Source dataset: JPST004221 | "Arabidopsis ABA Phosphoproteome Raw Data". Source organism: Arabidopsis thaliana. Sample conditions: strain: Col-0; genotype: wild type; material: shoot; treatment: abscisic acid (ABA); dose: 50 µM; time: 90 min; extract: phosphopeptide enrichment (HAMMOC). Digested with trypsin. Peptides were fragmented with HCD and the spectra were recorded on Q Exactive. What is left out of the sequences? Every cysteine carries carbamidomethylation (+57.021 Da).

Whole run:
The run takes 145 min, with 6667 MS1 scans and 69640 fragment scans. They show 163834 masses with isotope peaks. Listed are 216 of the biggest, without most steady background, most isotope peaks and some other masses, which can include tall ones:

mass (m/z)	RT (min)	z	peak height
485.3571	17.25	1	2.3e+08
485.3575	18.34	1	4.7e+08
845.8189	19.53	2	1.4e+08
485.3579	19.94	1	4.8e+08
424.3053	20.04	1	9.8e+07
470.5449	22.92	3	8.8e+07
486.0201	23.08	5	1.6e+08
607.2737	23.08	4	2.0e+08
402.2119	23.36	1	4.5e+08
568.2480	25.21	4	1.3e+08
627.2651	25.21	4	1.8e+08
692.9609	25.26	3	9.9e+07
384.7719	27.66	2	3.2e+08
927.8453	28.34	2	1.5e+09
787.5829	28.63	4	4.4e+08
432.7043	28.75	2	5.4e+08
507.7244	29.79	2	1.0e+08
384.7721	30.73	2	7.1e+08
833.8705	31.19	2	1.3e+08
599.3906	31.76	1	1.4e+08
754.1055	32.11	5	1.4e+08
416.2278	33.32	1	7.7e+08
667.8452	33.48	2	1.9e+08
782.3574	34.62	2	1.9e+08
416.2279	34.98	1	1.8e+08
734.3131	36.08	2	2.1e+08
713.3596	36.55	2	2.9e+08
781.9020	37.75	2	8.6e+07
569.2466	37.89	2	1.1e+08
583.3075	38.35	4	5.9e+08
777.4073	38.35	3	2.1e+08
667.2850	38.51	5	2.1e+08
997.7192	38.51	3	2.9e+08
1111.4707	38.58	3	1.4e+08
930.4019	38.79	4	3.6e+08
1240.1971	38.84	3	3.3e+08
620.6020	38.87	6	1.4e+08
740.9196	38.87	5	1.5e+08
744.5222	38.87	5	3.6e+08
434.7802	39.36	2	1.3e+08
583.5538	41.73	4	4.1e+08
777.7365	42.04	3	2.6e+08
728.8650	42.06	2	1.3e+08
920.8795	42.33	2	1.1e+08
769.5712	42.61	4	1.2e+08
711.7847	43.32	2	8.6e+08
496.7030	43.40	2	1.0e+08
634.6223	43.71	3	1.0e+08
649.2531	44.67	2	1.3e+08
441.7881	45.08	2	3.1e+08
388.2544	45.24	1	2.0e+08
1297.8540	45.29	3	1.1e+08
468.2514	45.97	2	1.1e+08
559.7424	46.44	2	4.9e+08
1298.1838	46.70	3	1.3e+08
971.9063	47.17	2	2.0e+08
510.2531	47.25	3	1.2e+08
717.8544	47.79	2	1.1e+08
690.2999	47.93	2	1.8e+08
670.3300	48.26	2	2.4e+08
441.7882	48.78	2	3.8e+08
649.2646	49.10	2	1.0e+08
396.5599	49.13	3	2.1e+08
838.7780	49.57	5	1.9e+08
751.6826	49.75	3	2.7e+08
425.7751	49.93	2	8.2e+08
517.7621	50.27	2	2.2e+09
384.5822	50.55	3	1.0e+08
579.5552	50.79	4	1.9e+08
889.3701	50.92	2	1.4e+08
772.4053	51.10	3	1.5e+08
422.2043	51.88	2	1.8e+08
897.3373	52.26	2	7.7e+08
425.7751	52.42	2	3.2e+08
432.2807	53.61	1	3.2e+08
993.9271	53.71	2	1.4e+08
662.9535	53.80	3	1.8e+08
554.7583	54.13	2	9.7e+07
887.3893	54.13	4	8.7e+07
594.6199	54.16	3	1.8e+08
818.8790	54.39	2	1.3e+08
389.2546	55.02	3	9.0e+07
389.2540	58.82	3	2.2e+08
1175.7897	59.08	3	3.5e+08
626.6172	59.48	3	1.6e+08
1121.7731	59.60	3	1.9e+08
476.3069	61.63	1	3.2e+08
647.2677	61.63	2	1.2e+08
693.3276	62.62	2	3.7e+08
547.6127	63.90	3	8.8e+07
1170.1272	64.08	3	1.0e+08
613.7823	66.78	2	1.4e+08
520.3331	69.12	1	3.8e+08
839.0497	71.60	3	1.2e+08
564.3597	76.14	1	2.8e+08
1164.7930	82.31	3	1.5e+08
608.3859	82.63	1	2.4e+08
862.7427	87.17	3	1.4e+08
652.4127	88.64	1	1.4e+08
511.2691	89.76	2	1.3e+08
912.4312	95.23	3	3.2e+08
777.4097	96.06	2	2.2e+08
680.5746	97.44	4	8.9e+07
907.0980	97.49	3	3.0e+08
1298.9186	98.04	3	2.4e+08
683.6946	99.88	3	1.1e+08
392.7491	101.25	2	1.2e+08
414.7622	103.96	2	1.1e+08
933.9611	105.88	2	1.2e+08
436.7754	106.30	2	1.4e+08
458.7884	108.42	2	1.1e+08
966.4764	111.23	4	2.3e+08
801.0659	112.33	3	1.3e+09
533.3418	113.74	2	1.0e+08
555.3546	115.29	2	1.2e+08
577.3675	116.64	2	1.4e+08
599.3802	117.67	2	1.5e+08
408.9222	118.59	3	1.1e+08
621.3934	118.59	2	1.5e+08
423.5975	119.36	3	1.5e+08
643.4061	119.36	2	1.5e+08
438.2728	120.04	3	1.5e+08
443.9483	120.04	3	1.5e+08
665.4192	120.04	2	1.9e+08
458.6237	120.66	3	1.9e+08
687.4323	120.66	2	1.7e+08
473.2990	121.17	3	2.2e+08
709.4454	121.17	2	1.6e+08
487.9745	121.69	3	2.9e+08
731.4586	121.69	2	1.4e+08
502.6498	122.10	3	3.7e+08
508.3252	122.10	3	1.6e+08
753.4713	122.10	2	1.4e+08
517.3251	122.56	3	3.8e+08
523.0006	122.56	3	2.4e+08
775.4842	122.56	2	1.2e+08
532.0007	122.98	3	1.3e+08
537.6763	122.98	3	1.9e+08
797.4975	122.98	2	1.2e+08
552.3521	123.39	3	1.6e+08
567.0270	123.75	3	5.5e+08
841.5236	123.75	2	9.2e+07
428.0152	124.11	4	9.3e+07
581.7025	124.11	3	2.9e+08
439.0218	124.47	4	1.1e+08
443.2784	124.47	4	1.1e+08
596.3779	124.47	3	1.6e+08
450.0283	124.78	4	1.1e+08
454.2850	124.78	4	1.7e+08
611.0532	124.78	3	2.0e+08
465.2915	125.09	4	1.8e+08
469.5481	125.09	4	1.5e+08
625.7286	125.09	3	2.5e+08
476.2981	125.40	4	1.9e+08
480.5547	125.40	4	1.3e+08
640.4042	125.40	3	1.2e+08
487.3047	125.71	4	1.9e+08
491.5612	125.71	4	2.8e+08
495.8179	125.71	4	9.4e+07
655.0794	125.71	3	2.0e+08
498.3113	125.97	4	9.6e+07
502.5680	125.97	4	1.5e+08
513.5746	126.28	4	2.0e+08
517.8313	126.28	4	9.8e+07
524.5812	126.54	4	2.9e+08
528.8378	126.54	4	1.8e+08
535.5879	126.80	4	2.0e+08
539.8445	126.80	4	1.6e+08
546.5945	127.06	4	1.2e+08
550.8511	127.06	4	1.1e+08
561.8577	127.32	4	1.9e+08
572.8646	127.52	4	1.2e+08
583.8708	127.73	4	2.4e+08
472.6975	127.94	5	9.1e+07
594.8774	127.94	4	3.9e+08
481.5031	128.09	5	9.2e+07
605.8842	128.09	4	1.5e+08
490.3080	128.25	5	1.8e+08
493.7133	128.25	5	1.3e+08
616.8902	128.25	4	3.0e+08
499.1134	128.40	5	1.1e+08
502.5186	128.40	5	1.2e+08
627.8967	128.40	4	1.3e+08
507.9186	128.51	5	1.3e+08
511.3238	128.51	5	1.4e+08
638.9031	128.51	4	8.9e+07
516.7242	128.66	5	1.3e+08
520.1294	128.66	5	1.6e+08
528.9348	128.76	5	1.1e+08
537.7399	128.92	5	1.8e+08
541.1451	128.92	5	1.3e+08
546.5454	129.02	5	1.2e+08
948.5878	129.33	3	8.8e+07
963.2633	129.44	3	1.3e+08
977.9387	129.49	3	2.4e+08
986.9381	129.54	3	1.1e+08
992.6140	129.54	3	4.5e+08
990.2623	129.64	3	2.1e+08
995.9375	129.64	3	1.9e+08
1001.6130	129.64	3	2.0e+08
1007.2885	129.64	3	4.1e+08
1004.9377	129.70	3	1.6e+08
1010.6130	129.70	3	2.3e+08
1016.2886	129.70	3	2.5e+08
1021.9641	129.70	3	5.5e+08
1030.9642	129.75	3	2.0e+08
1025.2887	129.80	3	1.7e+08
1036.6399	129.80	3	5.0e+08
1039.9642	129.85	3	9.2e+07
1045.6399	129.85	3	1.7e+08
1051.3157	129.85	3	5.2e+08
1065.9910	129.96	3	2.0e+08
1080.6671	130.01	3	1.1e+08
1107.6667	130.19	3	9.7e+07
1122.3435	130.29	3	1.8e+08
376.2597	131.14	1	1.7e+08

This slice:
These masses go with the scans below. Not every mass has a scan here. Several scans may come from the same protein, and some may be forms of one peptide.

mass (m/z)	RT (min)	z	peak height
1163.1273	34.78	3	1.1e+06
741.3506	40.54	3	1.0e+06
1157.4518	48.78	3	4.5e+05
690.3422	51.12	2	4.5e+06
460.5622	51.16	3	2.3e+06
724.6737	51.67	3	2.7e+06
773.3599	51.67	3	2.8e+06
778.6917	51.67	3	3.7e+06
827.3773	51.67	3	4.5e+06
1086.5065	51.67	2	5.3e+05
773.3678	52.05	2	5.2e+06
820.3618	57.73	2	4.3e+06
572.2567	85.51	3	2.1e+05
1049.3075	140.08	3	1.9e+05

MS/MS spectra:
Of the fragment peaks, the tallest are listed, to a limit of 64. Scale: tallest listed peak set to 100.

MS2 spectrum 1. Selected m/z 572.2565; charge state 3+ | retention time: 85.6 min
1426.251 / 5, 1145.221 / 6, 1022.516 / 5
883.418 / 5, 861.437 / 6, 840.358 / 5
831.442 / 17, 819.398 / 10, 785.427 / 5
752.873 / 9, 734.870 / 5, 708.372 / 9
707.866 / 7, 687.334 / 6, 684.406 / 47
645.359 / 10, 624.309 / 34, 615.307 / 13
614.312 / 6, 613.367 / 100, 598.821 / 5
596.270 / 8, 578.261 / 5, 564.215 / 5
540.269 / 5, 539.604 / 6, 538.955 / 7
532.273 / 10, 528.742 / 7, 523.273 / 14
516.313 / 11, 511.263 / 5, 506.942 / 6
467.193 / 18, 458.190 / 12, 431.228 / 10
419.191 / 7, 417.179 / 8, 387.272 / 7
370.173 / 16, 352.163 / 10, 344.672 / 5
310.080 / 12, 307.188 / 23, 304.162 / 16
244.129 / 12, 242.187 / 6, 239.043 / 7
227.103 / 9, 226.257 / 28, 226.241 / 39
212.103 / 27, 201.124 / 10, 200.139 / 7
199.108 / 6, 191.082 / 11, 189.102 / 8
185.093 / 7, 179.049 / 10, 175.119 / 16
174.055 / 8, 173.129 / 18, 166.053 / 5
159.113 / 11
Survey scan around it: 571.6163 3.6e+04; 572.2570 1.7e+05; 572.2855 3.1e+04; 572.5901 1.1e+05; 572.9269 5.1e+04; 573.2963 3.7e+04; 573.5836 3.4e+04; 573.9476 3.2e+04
Ions assigned:
- y(1), 175.119
- y(5) 2+, 307.188
- y(3), 387.272
- y(4), 516.313
- y(5), 613.367
- y(6), 684.406
- y(7), 831.442
Interpretation: S[Phospho]TAGTAEWM[Oxidation]APEVLR (low, 50%); or STAGT[Phospho]AEWM[Oxidation]APEVLR (very low, 20%); or ST[Phospho]AGTAEWM[Oxidation]APEVLR (very low, 15%)

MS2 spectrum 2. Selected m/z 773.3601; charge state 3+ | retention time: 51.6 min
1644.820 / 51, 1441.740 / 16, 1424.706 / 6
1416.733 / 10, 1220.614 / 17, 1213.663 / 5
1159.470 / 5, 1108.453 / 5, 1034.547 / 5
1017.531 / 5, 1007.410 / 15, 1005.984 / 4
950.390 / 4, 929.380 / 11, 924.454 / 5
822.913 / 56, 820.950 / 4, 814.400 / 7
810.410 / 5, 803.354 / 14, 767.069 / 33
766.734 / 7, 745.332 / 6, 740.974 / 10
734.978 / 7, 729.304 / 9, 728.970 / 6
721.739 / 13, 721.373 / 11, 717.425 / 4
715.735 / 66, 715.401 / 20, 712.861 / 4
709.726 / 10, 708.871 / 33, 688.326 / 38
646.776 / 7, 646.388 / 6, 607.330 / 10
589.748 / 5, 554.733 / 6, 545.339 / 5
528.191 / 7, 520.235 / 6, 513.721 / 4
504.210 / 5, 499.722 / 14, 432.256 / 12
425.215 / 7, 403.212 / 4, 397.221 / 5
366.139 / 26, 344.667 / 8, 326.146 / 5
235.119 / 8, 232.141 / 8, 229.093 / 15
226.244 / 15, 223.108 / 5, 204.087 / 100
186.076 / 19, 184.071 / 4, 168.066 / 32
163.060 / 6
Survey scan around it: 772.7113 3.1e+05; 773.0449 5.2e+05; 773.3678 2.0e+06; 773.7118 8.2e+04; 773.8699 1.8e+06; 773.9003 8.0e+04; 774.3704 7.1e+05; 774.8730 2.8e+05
Ions assigned:
- HexNAc-2H2O oxonium, 168.066
- HexNAc-H2O oxonium, 186.076
- HexNAc oxonium, 204.087
- b(2), 229.093
- y(2), 232.141
- b(3), 326.146
- HexHexNAc oxonium, 366.139
- a(4), 397.221
- b(4), 425.215
- y(4), 432.256
- Hex2HexNAc oxonium, 528.191
- y(5), 545.339
- y(12) 2+, 607.330
- y(6), 646.388
- y(7), 717.425
- Y0 2+, 721.373
- Y1 2+, 822.913
- Y2 2+, 924.454
- y(10), 1017.531
- y(12), 1213.663
- Y0, 1441.740
- Y1, 1644.820
Interpretation: NNPVGENATLSLGR with an N-glycan of about 876 Da, composition not settled (high, 90%)

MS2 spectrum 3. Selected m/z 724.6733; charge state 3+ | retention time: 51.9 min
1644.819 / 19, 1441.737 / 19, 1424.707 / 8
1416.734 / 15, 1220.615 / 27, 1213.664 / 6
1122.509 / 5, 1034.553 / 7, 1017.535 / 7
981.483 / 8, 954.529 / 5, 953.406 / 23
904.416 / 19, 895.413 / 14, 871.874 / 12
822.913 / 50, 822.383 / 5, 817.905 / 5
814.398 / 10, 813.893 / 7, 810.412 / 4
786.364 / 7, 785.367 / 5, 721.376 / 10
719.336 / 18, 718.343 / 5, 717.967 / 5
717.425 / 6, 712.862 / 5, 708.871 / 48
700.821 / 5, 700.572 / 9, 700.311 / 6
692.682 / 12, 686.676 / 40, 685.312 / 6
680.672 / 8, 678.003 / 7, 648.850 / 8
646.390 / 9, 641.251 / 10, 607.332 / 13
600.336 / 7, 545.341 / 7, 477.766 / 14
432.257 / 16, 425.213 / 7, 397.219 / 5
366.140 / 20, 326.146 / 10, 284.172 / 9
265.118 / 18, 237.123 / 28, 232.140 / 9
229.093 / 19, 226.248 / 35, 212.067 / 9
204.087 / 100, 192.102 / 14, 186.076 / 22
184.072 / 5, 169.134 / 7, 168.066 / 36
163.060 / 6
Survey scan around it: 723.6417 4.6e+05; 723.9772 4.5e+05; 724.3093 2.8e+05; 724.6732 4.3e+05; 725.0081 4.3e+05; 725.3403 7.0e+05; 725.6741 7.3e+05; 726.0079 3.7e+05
Ions assigned:
- HexNAc-2H2O oxonium, 168.066
- HexNAc-H2O oxonium, 186.076
- HexNAc oxonium, 204.087
- b(2)-NH3, 212.067
- b(2), 229.093
- y(2), 232.140
- b(3), 326.146
- HexHexNAc oxonium, 366.140
- a(4), 397.219
- b(4), 425.213
- y(4), 432.257
- y(5), 545.341
- y(12) 2+, 607.332
- y(6), 646.390
- y(7), 717.425
- Y0 2+, 721.376
- Y1 2+, 822.913
- y(10), 1017.535
- y(12), 1213.664
- Y0, 1441.737
- Y1, 1644.819
Interpretation: NNPVGEN[Glycan:HexNAc2Hex2]ATLSLGR (high, 90%)

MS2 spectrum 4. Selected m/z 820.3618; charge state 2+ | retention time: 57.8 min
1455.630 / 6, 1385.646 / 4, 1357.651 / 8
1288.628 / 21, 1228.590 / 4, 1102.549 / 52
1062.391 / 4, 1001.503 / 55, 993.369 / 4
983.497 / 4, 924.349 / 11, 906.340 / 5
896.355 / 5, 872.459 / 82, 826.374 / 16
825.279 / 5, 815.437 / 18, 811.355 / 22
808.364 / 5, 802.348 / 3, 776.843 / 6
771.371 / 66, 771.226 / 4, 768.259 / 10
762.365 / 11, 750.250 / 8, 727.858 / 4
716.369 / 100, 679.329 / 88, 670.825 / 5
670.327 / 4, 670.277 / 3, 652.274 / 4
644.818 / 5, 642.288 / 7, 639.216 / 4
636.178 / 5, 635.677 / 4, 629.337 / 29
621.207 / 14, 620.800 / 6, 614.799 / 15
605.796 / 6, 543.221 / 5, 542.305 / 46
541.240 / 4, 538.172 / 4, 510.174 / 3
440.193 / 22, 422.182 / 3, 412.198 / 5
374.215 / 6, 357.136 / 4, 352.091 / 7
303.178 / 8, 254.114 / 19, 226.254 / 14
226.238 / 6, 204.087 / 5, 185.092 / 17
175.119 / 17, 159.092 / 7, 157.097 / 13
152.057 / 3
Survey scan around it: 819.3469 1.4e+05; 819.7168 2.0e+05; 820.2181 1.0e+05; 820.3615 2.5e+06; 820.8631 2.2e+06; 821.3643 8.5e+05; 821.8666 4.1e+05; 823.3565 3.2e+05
Ions assigned:
- a(2), 157.097
- W immonium, 159.092
- y(1), 175.119
- b(2), 185.092
- b(3)-H3PO4, 254.114
- y(2), 303.178
- b(3), 352.091
- y(3), 374.215
- b(4)-H3PO4, 440.193
- a(4), 510.174
- b(4), 538.172
- b(5)-H3PO4, 541.240
- y(5), 542.305
- b(5)-H2O, 621.207
- y(6), 629.337
- b(5), 639.216
- y(12) 2+, 644.818
- b(6)-H3PO4, 670.277
- y(13)-H3PO4 2+, 679.329
- y(7), 716.369
- y(14)-H3PO4 2+, 727.858
- b(6)-H2O, 750.250
- b(6), 768.259
- prec-H3PO4 2+, 771.371
- y(14) 2+, 776.843
- prec-H2O 2+, 811.355
- y(8), 815.437
- b(7), 825.279
- b(8)-H3PO4, 826.374
- y(9), 872.459
- a(8), 896.355
- b(8)-H2O, 906.340
- b(8), 924.349
- y(10)-H2O, 983.497
- b(9)-H2O, 993.369
- y(10), 1001.503
- y(11), 1102.549
- y(12), 1288.628
- y(13)-H3PO4, 1357.651
- y(13), 1455.630
Interpretation: SPS[Phospho]WTEGVSSPAAQR (very high, 99%)

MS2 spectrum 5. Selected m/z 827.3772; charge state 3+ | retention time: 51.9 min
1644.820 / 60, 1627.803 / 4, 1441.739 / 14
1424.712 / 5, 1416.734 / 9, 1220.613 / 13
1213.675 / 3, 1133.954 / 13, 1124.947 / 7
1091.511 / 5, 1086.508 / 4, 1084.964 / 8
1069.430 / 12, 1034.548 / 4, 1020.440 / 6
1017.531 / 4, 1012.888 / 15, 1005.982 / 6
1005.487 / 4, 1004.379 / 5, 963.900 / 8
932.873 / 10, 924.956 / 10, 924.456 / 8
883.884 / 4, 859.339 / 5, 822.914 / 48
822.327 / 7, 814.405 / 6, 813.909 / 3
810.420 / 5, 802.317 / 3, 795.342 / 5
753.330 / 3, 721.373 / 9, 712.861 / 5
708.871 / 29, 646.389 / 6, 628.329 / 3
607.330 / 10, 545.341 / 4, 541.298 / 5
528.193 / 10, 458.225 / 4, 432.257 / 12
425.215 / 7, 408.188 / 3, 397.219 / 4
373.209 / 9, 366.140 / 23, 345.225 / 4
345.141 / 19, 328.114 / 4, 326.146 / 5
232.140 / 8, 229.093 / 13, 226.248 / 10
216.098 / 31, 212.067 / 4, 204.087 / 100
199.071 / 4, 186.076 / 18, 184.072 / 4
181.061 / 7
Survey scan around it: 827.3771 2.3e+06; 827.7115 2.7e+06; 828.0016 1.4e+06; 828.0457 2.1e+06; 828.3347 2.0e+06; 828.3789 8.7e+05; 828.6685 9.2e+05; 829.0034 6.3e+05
Ions assigned:
- HexNAc-H2O oxonium, 186.076
- HexNAc oxonium, 204.087
- b(2)-NH3, 212.067
- b(2), 229.093
- y(2), 232.140
- b(3), 326.146
- y(3), 345.225
- HexHexNAc oxonium, 366.140
- internal-ATLS, 373.209
- a(4), 397.219
- b(4)-NH3, 408.188
- b(4), 425.215
- y(4), 432.257
- Hex2HexNAc oxonium, 528.193
- y(5), 545.341
- y(12) 2+, 607.330
- y(6), 646.389
- Y0 2+, 721.373
- Y1 2+, 822.914
- Y2 2+, 924.456
- Y2 2+ isotope, 924.956
- Y3 2+, 1005.487
- Y3 2+ isotope, 1005.982
- y(10), 1017.531
- Y4 2+, 1086.508
- Y0, 1441.739
- Y1, 1644.820
Interpretation: NNPVGEN[Glycan:HexNAc2Hex3Fuc1]ATLSLGR (high, 90%)

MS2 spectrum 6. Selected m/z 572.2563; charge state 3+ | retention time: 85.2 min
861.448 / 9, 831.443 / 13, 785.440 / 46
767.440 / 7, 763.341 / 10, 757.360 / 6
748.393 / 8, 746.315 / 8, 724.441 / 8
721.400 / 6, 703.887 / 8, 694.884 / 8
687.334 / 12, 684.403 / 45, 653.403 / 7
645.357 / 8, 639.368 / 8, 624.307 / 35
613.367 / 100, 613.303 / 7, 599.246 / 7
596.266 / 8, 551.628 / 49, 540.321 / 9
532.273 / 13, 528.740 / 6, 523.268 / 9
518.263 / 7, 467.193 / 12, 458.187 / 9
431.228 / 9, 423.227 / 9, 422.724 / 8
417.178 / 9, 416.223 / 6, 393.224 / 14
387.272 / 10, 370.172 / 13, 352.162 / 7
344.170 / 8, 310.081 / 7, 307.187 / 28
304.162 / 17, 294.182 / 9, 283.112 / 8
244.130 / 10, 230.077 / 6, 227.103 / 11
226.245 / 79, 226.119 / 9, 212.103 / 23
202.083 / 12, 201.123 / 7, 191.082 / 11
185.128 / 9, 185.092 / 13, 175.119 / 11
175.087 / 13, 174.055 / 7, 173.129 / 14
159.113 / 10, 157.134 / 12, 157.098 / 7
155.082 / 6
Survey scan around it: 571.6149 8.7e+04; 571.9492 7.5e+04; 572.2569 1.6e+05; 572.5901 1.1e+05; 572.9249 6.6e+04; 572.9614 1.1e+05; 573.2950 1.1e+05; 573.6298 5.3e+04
Ions assigned:
- y(1), 175.119
- y(5) 2+, 307.187
- y(3), 387.272
- y(7) 2+, 416.223
- y(5), 613.367
- y(6), 684.403
- y(7)-CH4SO, 767.440
- y(7), 831.443
Interpretation: S[Phospho]TAGTAEWM[Oxidation]APEVLR (low, 55%); or ST[Phospho]AGTAEWM[Oxidation]APEVLR (very low, 15%); or STAGT[Phospho]AEWM[Oxidation]APEVLR (very low, 15%)

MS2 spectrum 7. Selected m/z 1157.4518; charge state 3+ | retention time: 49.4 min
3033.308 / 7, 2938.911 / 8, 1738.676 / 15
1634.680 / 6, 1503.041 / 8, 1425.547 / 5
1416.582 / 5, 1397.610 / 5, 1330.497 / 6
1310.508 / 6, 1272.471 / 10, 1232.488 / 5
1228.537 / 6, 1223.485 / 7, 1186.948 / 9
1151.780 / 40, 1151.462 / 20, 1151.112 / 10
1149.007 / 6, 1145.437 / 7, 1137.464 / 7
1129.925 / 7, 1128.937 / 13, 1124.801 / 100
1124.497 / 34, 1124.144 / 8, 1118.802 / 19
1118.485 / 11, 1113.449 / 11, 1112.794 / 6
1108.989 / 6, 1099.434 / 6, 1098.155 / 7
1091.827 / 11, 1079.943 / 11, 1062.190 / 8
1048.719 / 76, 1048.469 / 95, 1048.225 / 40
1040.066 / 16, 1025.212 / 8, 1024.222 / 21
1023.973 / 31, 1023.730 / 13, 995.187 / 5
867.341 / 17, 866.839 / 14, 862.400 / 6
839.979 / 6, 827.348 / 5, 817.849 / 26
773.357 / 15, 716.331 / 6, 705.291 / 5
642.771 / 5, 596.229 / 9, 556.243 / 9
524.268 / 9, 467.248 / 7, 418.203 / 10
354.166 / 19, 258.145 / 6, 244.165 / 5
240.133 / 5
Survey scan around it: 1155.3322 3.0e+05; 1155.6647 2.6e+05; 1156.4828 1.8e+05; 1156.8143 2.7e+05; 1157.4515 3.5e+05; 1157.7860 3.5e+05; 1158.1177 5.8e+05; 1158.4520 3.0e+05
Ions assigned:
- internal-LGS-H2O, 240.133
- internal-LGS, 258.145
- b(3), 354.166
- y(4), 418.203
- b(4), 467.248
- b(5), 524.268
- y(11) 2+, 596.229
- y(15)-H3PO4 2+, 705.291
- y(7), 716.331
- y(8), 773.357
- y(17)-H3PO4 2+, 817.849
- y(17) 2+, 866.839
- y(17) 2+ isotope, 867.341
- y(23)-H3PO4 2+, 1079.943
- b(11), 1099.434
- prec-H3PO4 3+, 1124.801
- y(23) 2+, 1128.937
- y(24)-H3PO4 2+, 1137.464
- prec-H2O 3+, 1151.462
- prec-NH3 3+, 1151.780
- y(26)-H3PO4 2+, 1223.485
- y(26) 2+, 1272.471
- y(17)-H3PO4, 1634.680
- b(18), 1738.676
Interpretation: [Gln->pyro-Glu]-QLELGSNSDGDDGSGGHEPQGSGDS[Phospho]NHGPNSGGER (low, 60%); or [Gln->pyro-Glu]-QLELGSNSDGDDGSGGHEPQGS[Phospho]GDSNHGPNSGGER (very low, 30%)

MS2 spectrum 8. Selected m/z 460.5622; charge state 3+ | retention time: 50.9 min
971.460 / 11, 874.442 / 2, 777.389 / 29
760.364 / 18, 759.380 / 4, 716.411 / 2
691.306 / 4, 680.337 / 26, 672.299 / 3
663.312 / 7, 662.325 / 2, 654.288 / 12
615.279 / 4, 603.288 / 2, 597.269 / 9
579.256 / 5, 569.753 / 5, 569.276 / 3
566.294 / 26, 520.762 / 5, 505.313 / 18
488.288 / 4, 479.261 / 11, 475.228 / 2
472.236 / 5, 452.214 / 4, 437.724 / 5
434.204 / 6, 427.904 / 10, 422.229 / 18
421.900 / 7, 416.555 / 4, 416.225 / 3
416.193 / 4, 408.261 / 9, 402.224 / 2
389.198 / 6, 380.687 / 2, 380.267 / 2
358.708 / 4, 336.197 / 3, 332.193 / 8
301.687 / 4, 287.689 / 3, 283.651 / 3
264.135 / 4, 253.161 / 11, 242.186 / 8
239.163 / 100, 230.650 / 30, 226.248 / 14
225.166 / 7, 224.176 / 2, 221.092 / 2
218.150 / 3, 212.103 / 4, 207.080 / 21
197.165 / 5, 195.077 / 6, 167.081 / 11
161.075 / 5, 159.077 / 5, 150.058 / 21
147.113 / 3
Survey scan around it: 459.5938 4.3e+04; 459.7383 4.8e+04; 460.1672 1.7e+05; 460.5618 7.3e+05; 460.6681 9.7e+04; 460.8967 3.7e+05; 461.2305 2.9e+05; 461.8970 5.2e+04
Ions assigned:
- y(1), 147.113
- internal-PN, 212.103
- y(2), 218.150
- b(2)-H2O, 224.176
- b(2), 242.186
- b(5)-H3PO4 2+, 253.161
- y(5) 2+, 283.651
- b(6)-H3PO4 2+, 301.687
- y(3), 332.193
- b(7)-H3PO4 2+, 358.708
- y(7)-NH3 2+, 380.687
- y(7) 2+, 389.198
- b(8)-H3PO4 2+, 402.224
- b(4)-H3PO4, 408.261
- prec-H3PO4 3+, 427.904
- y(8) 2+, 437.724
- y(9)-H3PO4 2+, 472.236
- y(4), 479.261
- b(5)-H3PO4, 505.313
- y(10)-H3PO4 2+, 520.762
- y(5), 566.294
- y(10) 2+, 569.753
- b(5), 603.288
- y(6)-H2O, 662.325
- y(6)-NH3, 663.312
- y(6), 680.337
- b(7)-H3PO4, 716.411
- y(7)-H2O, 759.380
- y(7)-NH3, 760.364
- y(7), 777.389
- y(8), 874.442
Interpretation: KIPS[Phospho]PPNSFNAK (very high, 99%)

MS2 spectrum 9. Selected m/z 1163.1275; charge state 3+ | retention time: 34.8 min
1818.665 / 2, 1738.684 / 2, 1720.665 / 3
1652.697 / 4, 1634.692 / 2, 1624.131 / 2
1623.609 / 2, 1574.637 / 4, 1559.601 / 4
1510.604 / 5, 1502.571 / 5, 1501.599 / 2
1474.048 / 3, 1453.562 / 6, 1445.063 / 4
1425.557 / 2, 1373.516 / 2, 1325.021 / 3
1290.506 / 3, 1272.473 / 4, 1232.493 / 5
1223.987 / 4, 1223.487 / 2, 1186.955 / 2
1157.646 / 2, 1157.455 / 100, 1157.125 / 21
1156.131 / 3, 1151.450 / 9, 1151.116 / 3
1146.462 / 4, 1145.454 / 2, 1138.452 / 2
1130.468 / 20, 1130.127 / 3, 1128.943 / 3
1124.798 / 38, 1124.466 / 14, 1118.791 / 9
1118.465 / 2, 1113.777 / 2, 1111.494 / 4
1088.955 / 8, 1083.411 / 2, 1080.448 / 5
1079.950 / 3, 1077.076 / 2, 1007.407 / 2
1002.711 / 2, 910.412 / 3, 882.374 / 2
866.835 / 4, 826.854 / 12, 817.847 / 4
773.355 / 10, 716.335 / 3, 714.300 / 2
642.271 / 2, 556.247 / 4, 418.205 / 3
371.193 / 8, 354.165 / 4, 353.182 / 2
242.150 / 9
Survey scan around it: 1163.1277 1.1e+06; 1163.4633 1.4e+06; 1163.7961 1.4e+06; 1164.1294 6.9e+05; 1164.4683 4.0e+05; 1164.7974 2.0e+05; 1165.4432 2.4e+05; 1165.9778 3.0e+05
Ions assigned:
- b(2), 242.150
- b(3)-H2O, 353.182
- b(3)-NH3, 354.165
- b(3), 371.193
- y(4), 418.205
- y(11) 2+, 556.247
- y(13) 2+, 642.271
- y(7), 716.335
- y(8), 773.355
- y(17)-H3PO4 2+, 817.847
- y(17) 2+, 866.835
- y(18)-H3PO4 2+, 882.374
- y(9), 910.412
- y(23)-H3PO4 2+, 1079.950
- y(23)-H3PO4 2+ isotope, 1080.448
- y(11), 1111.494
- y(23) 2+, 1128.943
- prec-H3PO4 3+, 1130.468
- prec-H2O 3+, 1157.125
- prec-NH3 3+, 1157.455
- y(26)-H3PO4 2+, 1223.487
- y(26)-H3PO4 2+ isotope, 1223.987
- y(26) 2+, 1272.473
- y(28) 2+, 1373.516
- y(31)-H3PO4 2+, 1453.562
- y(30) 2+, 1474.048
- y(31) 2+, 1502.571
- y(33)-H3PO4 2+, 1574.637
- y(33) 2+, 1623.609
- y(17)-H3PO4, 1634.692
- b(18)-NH3, 1738.684
Interpretation: QLELGSNSDGDDGSGGHEPQGS[Phospho]GDSNHGPNSGGER (very low, 35%); or QLELGSNSDGDDGS[Phospho]GGHEPQGSGDSNHGPNSGGER (very low, 25%); or QLELGSNS[Phospho]DGDDGSGGHEPQGSGDSNHGPNSGGER (very low, 15%); or QLELGS[Phospho]NSDGDDGSGGHEPQGSGDSNHGPNSGGER (very low, 10%)

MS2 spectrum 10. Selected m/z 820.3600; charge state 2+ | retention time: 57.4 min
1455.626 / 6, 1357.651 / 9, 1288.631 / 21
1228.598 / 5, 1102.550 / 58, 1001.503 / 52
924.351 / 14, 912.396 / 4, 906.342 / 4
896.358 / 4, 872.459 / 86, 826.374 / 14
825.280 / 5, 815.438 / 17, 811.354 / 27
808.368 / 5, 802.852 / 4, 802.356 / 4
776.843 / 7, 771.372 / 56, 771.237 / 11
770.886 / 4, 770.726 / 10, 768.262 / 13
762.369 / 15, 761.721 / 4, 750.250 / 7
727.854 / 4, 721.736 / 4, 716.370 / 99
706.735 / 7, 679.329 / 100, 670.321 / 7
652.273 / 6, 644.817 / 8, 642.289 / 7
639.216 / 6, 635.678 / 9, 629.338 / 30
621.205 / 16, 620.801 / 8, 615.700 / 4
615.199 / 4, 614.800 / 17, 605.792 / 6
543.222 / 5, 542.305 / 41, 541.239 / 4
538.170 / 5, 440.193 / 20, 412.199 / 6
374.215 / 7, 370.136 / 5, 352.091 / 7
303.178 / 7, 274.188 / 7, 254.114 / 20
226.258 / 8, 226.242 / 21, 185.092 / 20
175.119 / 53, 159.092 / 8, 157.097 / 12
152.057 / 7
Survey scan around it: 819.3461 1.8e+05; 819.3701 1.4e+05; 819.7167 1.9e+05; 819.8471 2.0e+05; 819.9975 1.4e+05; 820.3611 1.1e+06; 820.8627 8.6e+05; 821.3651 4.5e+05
The same precursor as scan 4 and at about the same time. Recurring here: that scan's y(8), y(9), y(10), y(11), y(12), y(12) 2+, y(13) and y(14) 2+.
Ions assigned:
- a(2), 157.097
- W immonium, 159.092
- y(1), 175.119
- b(2), 185.092
- b(3)-H3PO4, 254.114
- y(2), 303.178
- b(3), 352.091
- y(3), 374.215
- b(4)-H3PO4, 440.193
- b(4), 538.170
- b(5)-H3PO4, 541.239
- y(5), 542.305
- b(5)-H2O, 621.205
- y(6), 629.338
- b(5), 639.216
- y(12) 2+, 644.817
- y(13)-H3PO4 2+, 679.329
- y(7), 716.370
- y(14)-H3PO4 2+, 727.854
- b(6)-H2O, 750.250
- b(6), 768.262
- prec-H3PO4 2+, 771.372
- y(14) 2+, 776.843
- prec-H2O 2+, 811.354
- y(8), 815.438
- b(7), 825.280
- b(8)-H3PO4, 826.374
- y(9), 872.459
- a(8), 896.358
- b(8)-H2O, 906.342
- b(8), 924.351
- y(10), 1001.503
- y(11), 1102.550
- y(12), 1288.631
- y(13)-H3PO4, 1357.651
- y(13), 1455.626
Interpretation: SPS[Phospho]WTEGVSSPAAQR (very high, 99%)

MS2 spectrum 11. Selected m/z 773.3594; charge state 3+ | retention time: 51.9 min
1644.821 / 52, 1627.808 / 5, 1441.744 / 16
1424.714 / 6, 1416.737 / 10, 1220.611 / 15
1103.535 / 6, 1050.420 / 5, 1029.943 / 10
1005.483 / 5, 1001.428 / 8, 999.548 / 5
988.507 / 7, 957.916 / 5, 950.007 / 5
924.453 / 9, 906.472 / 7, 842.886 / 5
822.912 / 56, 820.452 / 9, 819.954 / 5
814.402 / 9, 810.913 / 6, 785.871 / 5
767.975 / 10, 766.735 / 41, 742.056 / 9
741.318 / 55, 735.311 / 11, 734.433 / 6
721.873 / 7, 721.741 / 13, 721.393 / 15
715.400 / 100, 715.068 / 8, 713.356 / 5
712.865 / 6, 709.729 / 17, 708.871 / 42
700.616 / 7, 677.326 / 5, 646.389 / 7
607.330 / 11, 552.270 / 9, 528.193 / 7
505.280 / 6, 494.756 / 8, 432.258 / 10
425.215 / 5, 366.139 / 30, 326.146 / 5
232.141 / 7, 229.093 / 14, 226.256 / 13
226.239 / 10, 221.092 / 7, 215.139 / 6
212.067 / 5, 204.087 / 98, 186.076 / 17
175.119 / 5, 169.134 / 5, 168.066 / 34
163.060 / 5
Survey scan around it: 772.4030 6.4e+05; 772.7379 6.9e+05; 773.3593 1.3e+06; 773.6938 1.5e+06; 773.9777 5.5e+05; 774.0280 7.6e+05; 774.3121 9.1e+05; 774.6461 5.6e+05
Ions assigned:
- HexNAc-2H2O oxonium, 168.066
- y(1), 175.119
- HexNAc-H2O oxonium, 186.076
- HexNAc oxonium, 204.087
- b(2)-NH3, 212.067
- internal-TL, 215.139
- b(2), 229.093
- y(2), 232.141
- b(3), 326.146
- HexHexNAc oxonium, 366.139
- b(4), 425.215
- y(4), 432.258
- Hex2HexNAc oxonium, 528.193
- y(12) 2+, 607.330
- y(6), 646.389
- Y1 2+, 822.912
- Y2 2+, 924.453
- Y3 2+, 1005.483
- Y0, 1441.744
- Y1, 1644.821
Interpretation: NNPVGENATLSLGR, glycosylated (about 876 Da of glycan, composition uncertain) (high, 90%)

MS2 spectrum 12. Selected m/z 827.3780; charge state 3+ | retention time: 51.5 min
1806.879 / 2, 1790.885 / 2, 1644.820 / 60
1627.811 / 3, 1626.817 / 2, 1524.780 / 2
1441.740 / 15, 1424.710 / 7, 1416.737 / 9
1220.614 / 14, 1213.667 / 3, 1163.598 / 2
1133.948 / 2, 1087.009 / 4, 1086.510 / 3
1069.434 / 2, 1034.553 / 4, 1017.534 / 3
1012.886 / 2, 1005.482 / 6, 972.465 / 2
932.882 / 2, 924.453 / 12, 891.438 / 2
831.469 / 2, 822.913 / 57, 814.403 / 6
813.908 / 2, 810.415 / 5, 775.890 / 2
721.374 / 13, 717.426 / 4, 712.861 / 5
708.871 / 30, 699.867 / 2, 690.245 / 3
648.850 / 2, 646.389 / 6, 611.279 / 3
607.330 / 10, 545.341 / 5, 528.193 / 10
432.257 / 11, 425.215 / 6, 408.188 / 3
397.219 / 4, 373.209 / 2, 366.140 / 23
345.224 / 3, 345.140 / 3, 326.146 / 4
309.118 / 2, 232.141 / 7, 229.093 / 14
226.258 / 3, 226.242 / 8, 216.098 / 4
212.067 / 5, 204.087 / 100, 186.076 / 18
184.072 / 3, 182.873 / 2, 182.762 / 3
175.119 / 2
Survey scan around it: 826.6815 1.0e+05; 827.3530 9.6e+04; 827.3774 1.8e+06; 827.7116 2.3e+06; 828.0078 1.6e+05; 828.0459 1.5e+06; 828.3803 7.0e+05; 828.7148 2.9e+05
Ions assigned:
- y(1), 175.119
- HexNAc-H2O oxonium, 186.076
- HexNAc oxonium, 204.087
- b(2)-NH3, 212.067
- b(2), 229.093
- y(2), 232.141
- b(3)-NH3, 309.118
- b(3), 326.146
- y(3), 345.224
- HexHexNAc oxonium, 366.140
- internal-ATLS, 373.209
- a(4), 397.219
- b(4)-NH3, 408.188
- b(4), 425.215
- y(4), 432.257
- Hex2HexNAc oxonium, 528.193
- y(5), 545.341
- y(12) 2+, 607.330
- b(6), 611.279
- y(6), 646.389
- y(7), 717.426
- Y0 2+, 721.374
- Y1 2+, 822.913
- y(8), 831.469
- Y2 2+, 924.453
- Y3 2+, 1005.482
- y(10), 1017.534
- Y4 2+, 1086.510
- Y4 2+ isotope, 1087.009
- Y0, 1441.740
- Y1, 1644.820
- Y1+Fuc, 1790.885
Interpretation: NNPVGEN[Glycan:HexNAc2Hex3Fuc1]ATLSLGR (high, 90%)

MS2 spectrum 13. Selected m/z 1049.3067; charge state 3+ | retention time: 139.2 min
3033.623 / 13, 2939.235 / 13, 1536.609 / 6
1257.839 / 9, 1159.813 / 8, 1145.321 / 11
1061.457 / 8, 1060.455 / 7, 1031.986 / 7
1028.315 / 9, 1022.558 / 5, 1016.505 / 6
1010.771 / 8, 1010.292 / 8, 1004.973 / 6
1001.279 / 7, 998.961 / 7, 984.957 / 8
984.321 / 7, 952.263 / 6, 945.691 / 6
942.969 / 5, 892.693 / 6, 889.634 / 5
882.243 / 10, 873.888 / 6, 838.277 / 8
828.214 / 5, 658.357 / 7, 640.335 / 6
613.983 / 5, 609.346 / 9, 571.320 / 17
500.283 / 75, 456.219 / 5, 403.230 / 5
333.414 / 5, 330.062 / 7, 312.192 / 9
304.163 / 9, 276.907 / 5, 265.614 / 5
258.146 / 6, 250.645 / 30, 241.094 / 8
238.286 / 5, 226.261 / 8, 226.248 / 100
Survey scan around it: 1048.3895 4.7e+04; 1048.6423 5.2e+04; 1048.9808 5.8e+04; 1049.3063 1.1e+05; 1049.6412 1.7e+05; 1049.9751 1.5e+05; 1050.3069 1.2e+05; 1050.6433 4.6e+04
Ions assigned: no assignments
Interpretation: not identified

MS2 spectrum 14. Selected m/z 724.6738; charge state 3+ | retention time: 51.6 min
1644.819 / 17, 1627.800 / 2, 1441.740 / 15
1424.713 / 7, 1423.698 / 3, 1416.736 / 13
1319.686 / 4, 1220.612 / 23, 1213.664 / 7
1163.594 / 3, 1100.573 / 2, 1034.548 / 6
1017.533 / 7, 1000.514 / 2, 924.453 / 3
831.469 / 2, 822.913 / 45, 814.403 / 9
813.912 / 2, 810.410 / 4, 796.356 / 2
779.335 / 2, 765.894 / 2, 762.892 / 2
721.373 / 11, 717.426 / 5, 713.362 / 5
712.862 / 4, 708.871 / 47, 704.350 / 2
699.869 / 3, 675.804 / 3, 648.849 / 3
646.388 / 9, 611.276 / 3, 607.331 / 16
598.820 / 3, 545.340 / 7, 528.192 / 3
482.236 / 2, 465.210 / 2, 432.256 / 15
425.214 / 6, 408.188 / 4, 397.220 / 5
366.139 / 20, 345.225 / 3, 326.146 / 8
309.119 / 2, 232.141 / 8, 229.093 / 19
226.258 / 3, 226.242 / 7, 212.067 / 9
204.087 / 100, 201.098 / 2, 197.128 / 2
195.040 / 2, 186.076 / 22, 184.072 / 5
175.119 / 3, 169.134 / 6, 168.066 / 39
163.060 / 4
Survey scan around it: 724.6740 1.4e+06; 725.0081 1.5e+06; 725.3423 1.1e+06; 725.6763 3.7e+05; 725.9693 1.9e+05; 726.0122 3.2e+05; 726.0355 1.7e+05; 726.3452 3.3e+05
Ions assigned:
- HexNAc-2H2O oxonium, 168.066
- internal-PV-CO, 169.134
- y(1), 175.119
- HexNAc-H2O oxonium, 186.076
- internal-PV, 197.128
- a(2), 201.098
- HexNAc oxonium, 204.087
- b(2)-NH3, 212.067
- b(2), 229.093
- y(2), 232.141
- b(3)-NH3, 309.119
- b(3), 326.146
- y(3), 345.225
- HexHexNAc oxonium, 366.139
- a(4), 397.220
- b(4)-NH3, 408.188
- b(4), 425.214
- y(4), 432.256
- b(5)-NH3, 465.210
- b(5), 482.236
- Hex2HexNAc oxonium, 528.192
- y(5), 545.340
- y(12)-NH3 2+, 598.820
- y(12) 2+, 607.331
- b(6), 611.276
- y(6), 646.388
- y(7), 717.426
- Y0 2+, 721.373
- b(8)-NH3, 779.335
- b(8), 796.356
- Y1 2+, 822.913
- y(8), 831.469
- Y2 2+, 924.453
- y(10)-NH3, 1000.514
- y(10), 1017.533
- y(12), 1213.664
- Y0, 1441.740
- Y1, 1644.819
Interpretation: NNPVGEN[Glycan:HexNAc2Hex2]ATLSLGR (high, 90%)

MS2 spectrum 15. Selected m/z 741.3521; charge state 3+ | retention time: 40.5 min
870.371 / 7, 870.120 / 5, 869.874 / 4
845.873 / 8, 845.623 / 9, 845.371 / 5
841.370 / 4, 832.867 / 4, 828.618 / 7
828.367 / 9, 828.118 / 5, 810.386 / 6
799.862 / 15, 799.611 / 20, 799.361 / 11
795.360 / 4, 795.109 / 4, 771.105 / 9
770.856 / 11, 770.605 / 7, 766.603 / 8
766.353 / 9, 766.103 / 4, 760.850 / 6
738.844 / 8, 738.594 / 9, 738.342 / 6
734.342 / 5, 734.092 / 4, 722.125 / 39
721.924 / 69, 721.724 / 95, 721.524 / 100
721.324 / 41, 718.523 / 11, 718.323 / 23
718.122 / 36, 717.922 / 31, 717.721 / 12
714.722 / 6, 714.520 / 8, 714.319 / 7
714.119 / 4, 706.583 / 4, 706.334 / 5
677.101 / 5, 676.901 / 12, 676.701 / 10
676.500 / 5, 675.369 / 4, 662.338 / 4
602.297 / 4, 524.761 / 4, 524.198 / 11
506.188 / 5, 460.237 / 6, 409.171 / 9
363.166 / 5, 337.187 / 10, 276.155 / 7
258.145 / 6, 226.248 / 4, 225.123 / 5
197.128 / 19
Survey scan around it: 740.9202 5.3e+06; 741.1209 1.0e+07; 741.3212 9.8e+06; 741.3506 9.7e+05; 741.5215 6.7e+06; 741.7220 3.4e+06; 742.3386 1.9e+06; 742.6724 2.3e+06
Ions assigned:
- y(7)-H3PO4, 675.369
Interpretation: KLHISPNQSDEAEGSIS[Phospho]TTK (very low, 20%); or KLHISPNQSDEAEGS[Phospho]ISTTK (very low, 20%); or KLHIS[Phospho]PNQSDEAEGSISTTK (very low, 5%); or something else (low, 55%)

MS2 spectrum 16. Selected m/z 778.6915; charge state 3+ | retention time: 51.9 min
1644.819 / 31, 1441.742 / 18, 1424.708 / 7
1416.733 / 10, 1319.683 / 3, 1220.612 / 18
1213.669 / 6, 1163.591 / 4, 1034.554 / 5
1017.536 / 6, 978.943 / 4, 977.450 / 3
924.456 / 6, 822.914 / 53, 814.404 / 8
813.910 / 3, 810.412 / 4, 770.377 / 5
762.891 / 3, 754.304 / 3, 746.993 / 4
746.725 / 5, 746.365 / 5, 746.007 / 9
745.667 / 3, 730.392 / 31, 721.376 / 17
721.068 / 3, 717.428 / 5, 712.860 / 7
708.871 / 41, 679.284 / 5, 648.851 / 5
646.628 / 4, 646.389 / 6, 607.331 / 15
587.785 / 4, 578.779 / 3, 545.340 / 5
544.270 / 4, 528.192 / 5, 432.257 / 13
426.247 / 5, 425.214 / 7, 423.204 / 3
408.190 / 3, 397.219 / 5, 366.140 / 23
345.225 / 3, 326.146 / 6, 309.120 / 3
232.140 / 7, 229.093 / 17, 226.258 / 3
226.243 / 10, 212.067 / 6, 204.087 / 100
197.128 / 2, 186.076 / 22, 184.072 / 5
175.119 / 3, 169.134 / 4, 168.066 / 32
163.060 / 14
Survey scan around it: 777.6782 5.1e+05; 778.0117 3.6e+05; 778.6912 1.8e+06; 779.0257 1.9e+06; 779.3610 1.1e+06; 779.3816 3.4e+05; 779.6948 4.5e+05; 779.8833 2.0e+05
Ions assigned:
- HexNAc-2H2O oxonium, 168.066
- internal-PV-CO, 169.134
- y(1), 175.119
- HexNAc-H2O oxonium, 186.076
- internal-PV, 197.128
- HexNAc oxonium, 204.087
- b(2)-NH3, 212.067
- b(2), 229.093
- y(2), 232.140
- b(3)-NH3, 309.120
- b(3), 326.146
- y(3), 345.225
- HexHexNAc oxonium, 366.140
- a(4), 397.219
- b(4)-NH3, 408.190
- b(4), 425.214
- y(4), 432.257
- Hex2HexNAc oxonium, 528.192
- y(5), 545.340
- y(12) 2+, 607.331
- y(6), 646.389
- y(7), 717.428
- Y0 2+, 721.376
- Y1 2+, 822.914
- Y2 2+, 924.456
- y(10), 1017.536
- Y0, 1441.742
- Y1, 1644.819
Interpretation: NNPVGEN[Glycan:HexNAc2Hex3]ATLSLGR (high, 90%)

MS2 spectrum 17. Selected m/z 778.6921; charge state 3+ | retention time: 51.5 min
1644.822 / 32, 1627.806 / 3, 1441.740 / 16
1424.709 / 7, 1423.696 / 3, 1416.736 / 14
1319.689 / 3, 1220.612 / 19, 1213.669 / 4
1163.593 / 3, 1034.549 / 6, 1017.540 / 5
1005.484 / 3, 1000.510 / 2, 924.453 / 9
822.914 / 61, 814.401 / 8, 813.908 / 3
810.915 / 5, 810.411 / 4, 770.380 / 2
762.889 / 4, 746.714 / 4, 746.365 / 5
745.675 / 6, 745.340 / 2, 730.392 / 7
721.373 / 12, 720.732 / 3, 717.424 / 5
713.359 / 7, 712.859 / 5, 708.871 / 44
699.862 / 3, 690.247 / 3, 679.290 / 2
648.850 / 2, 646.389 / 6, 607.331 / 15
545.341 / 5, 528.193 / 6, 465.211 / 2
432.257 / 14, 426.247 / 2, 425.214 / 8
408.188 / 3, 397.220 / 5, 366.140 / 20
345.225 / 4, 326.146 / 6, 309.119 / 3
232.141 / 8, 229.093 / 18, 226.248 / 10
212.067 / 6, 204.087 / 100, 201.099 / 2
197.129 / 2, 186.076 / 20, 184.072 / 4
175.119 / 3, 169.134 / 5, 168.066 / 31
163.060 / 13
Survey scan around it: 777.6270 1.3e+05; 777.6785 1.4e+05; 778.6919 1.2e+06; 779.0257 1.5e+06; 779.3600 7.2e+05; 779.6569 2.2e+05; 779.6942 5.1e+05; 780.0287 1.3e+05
Ions assigned:
- HexNAc-2H2O oxonium, 168.066
- internal-PV-CO, 169.134
- y(1), 175.119
- HexNAc-H2O oxonium, 186.076
- internal-PV, 197.129
- a(2), 201.099
- HexNAc oxonium, 204.087
- b(2)-NH3, 212.067
- b(2), 229.093
- y(2), 232.141
- b(3)-NH3, 309.119
- b(3), 326.146
- y(3), 345.225
- HexHexNAc oxonium, 366.140
- a(4), 397.220
- b(4)-NH3, 408.188
- b(4), 425.214
- y(4), 432.257
- b(5)-NH3, 465.211
- Hex2HexNAc oxonium, 528.193
- y(5), 545.341
- y(12) 2+, 607.331
- y(6), 646.389
- y(7), 717.424
- Y0 2+, 721.373
- Y1 2+, 822.914
- Y2 2+, 924.453
- y(10)-NH3, 1000.510
- Y3 2+, 1005.484
- y(10), 1017.540
- Y0, 1441.740
- Y1, 1644.822
Interpretation: NNPVGEN[Glycan:HexNAc2Hex3]ATLSLGR (high, 90%)

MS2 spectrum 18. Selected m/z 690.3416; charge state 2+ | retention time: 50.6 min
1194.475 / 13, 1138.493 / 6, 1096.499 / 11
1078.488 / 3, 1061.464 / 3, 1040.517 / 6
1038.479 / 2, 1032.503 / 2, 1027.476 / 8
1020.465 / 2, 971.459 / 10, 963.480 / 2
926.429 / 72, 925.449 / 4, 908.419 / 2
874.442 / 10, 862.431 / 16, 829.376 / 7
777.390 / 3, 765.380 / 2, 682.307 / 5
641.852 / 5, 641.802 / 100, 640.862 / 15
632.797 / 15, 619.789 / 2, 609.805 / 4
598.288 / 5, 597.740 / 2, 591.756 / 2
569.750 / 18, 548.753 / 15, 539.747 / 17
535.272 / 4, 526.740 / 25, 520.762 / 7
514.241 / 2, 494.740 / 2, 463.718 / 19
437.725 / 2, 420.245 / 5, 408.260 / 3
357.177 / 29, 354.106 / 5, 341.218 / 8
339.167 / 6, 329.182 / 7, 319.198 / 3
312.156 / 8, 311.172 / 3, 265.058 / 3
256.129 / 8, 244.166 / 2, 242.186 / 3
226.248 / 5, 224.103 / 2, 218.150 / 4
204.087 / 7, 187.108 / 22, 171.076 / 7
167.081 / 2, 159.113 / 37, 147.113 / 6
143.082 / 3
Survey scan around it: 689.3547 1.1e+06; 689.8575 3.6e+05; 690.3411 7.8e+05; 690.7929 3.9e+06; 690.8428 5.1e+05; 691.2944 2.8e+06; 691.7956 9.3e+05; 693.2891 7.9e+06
Same neutral mass as scan 8, at another charge and at about the same time. Recurring here: scan 8's b(2), y(1), y(2), y(7), y(8), y(8) 2+ and y(10) 2+.
Ions assigned:
- y(1), 147.113
- y(2), 218.150
- b(2), 242.186
- b(4)-H3PO4, 408.260
- y(8) 2+, 437.725
- y(10)-H3PO4 2+, 520.762
- y(10) 2+, 569.750
- y(7), 777.390
- y(8), 874.442
- y(10)-H3PO4, 1040.517
- y(10), 1138.493
Interpretation: KIPS[Phospho]PPNSFNAK (high, 90%)

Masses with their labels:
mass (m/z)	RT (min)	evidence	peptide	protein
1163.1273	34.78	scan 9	QLELGSNSDGDDGSGGHEPQGS[Phospho]GDSNHGPNSGGER (site uncertain)	SIS8
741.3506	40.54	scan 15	KLHISPNQSDEAEGSIS[Phospho]TTK (only a guess)	SIS8, if the peptide is right
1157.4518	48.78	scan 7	[Gln->pyro-Glu]-QLELGSNSDGDDGSGGHEPQGSGDS[Phospho]NHGPNSGGER (site uncertain)	SIS8
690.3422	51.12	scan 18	KIPS[Phospho]PPNSFNAK	SIS8
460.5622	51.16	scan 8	KIPS[Phospho]PPNSFNAK	SIS8
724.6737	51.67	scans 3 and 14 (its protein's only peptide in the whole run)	NNPVGEN[Glycan:HexNAc2Hex2]ATLSLGR	At1g78830 (rests on one peptide)
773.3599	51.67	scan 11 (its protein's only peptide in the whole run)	NNPVGENATLSLGR carrying about 876 Da of N-glycan of unsettled composition	At1g78830 (rests on one peptide)
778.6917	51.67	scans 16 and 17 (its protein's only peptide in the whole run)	NNPVGEN[Glycan:HexNAc2Hex3]ATLSLGR	At1g78830 (rests on one peptide)
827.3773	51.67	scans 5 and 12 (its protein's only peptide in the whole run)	NNPVGEN[Glycan:HexNAc2Hex3Fuc1]ATLSLGR	At1g78830 (rests on one peptide)
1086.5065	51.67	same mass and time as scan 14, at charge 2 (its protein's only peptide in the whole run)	NNPVGEN[Glycan:HexNAc2Hex2]ATLSLGR	At1g78830 (rests on one peptide)
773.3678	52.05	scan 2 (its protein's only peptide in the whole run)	NNPVGENATLSLGR with an N-glycan of about 876 Da, composition not settled	At1g78830 (rests on one peptide)
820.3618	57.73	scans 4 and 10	SPS[Phospho]WTEGVSSPAAQR	SIS8
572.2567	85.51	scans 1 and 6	S[Phospho]TAGTAEWM[Oxidation]APEVLR (site uncertain)	SIS8
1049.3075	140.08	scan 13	unknown	-

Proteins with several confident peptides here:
- Scans 1, 4, 6, 7, 8, 9, 10 and 18: 4 peptides of Probable serine/threonine-protein kinase SIS8 (SIS8, Q9C9U5). These scans cover residues 100-111, 490-504, 686-720 and 905-919 of its 1030 residues. Scan 15 may belong here too.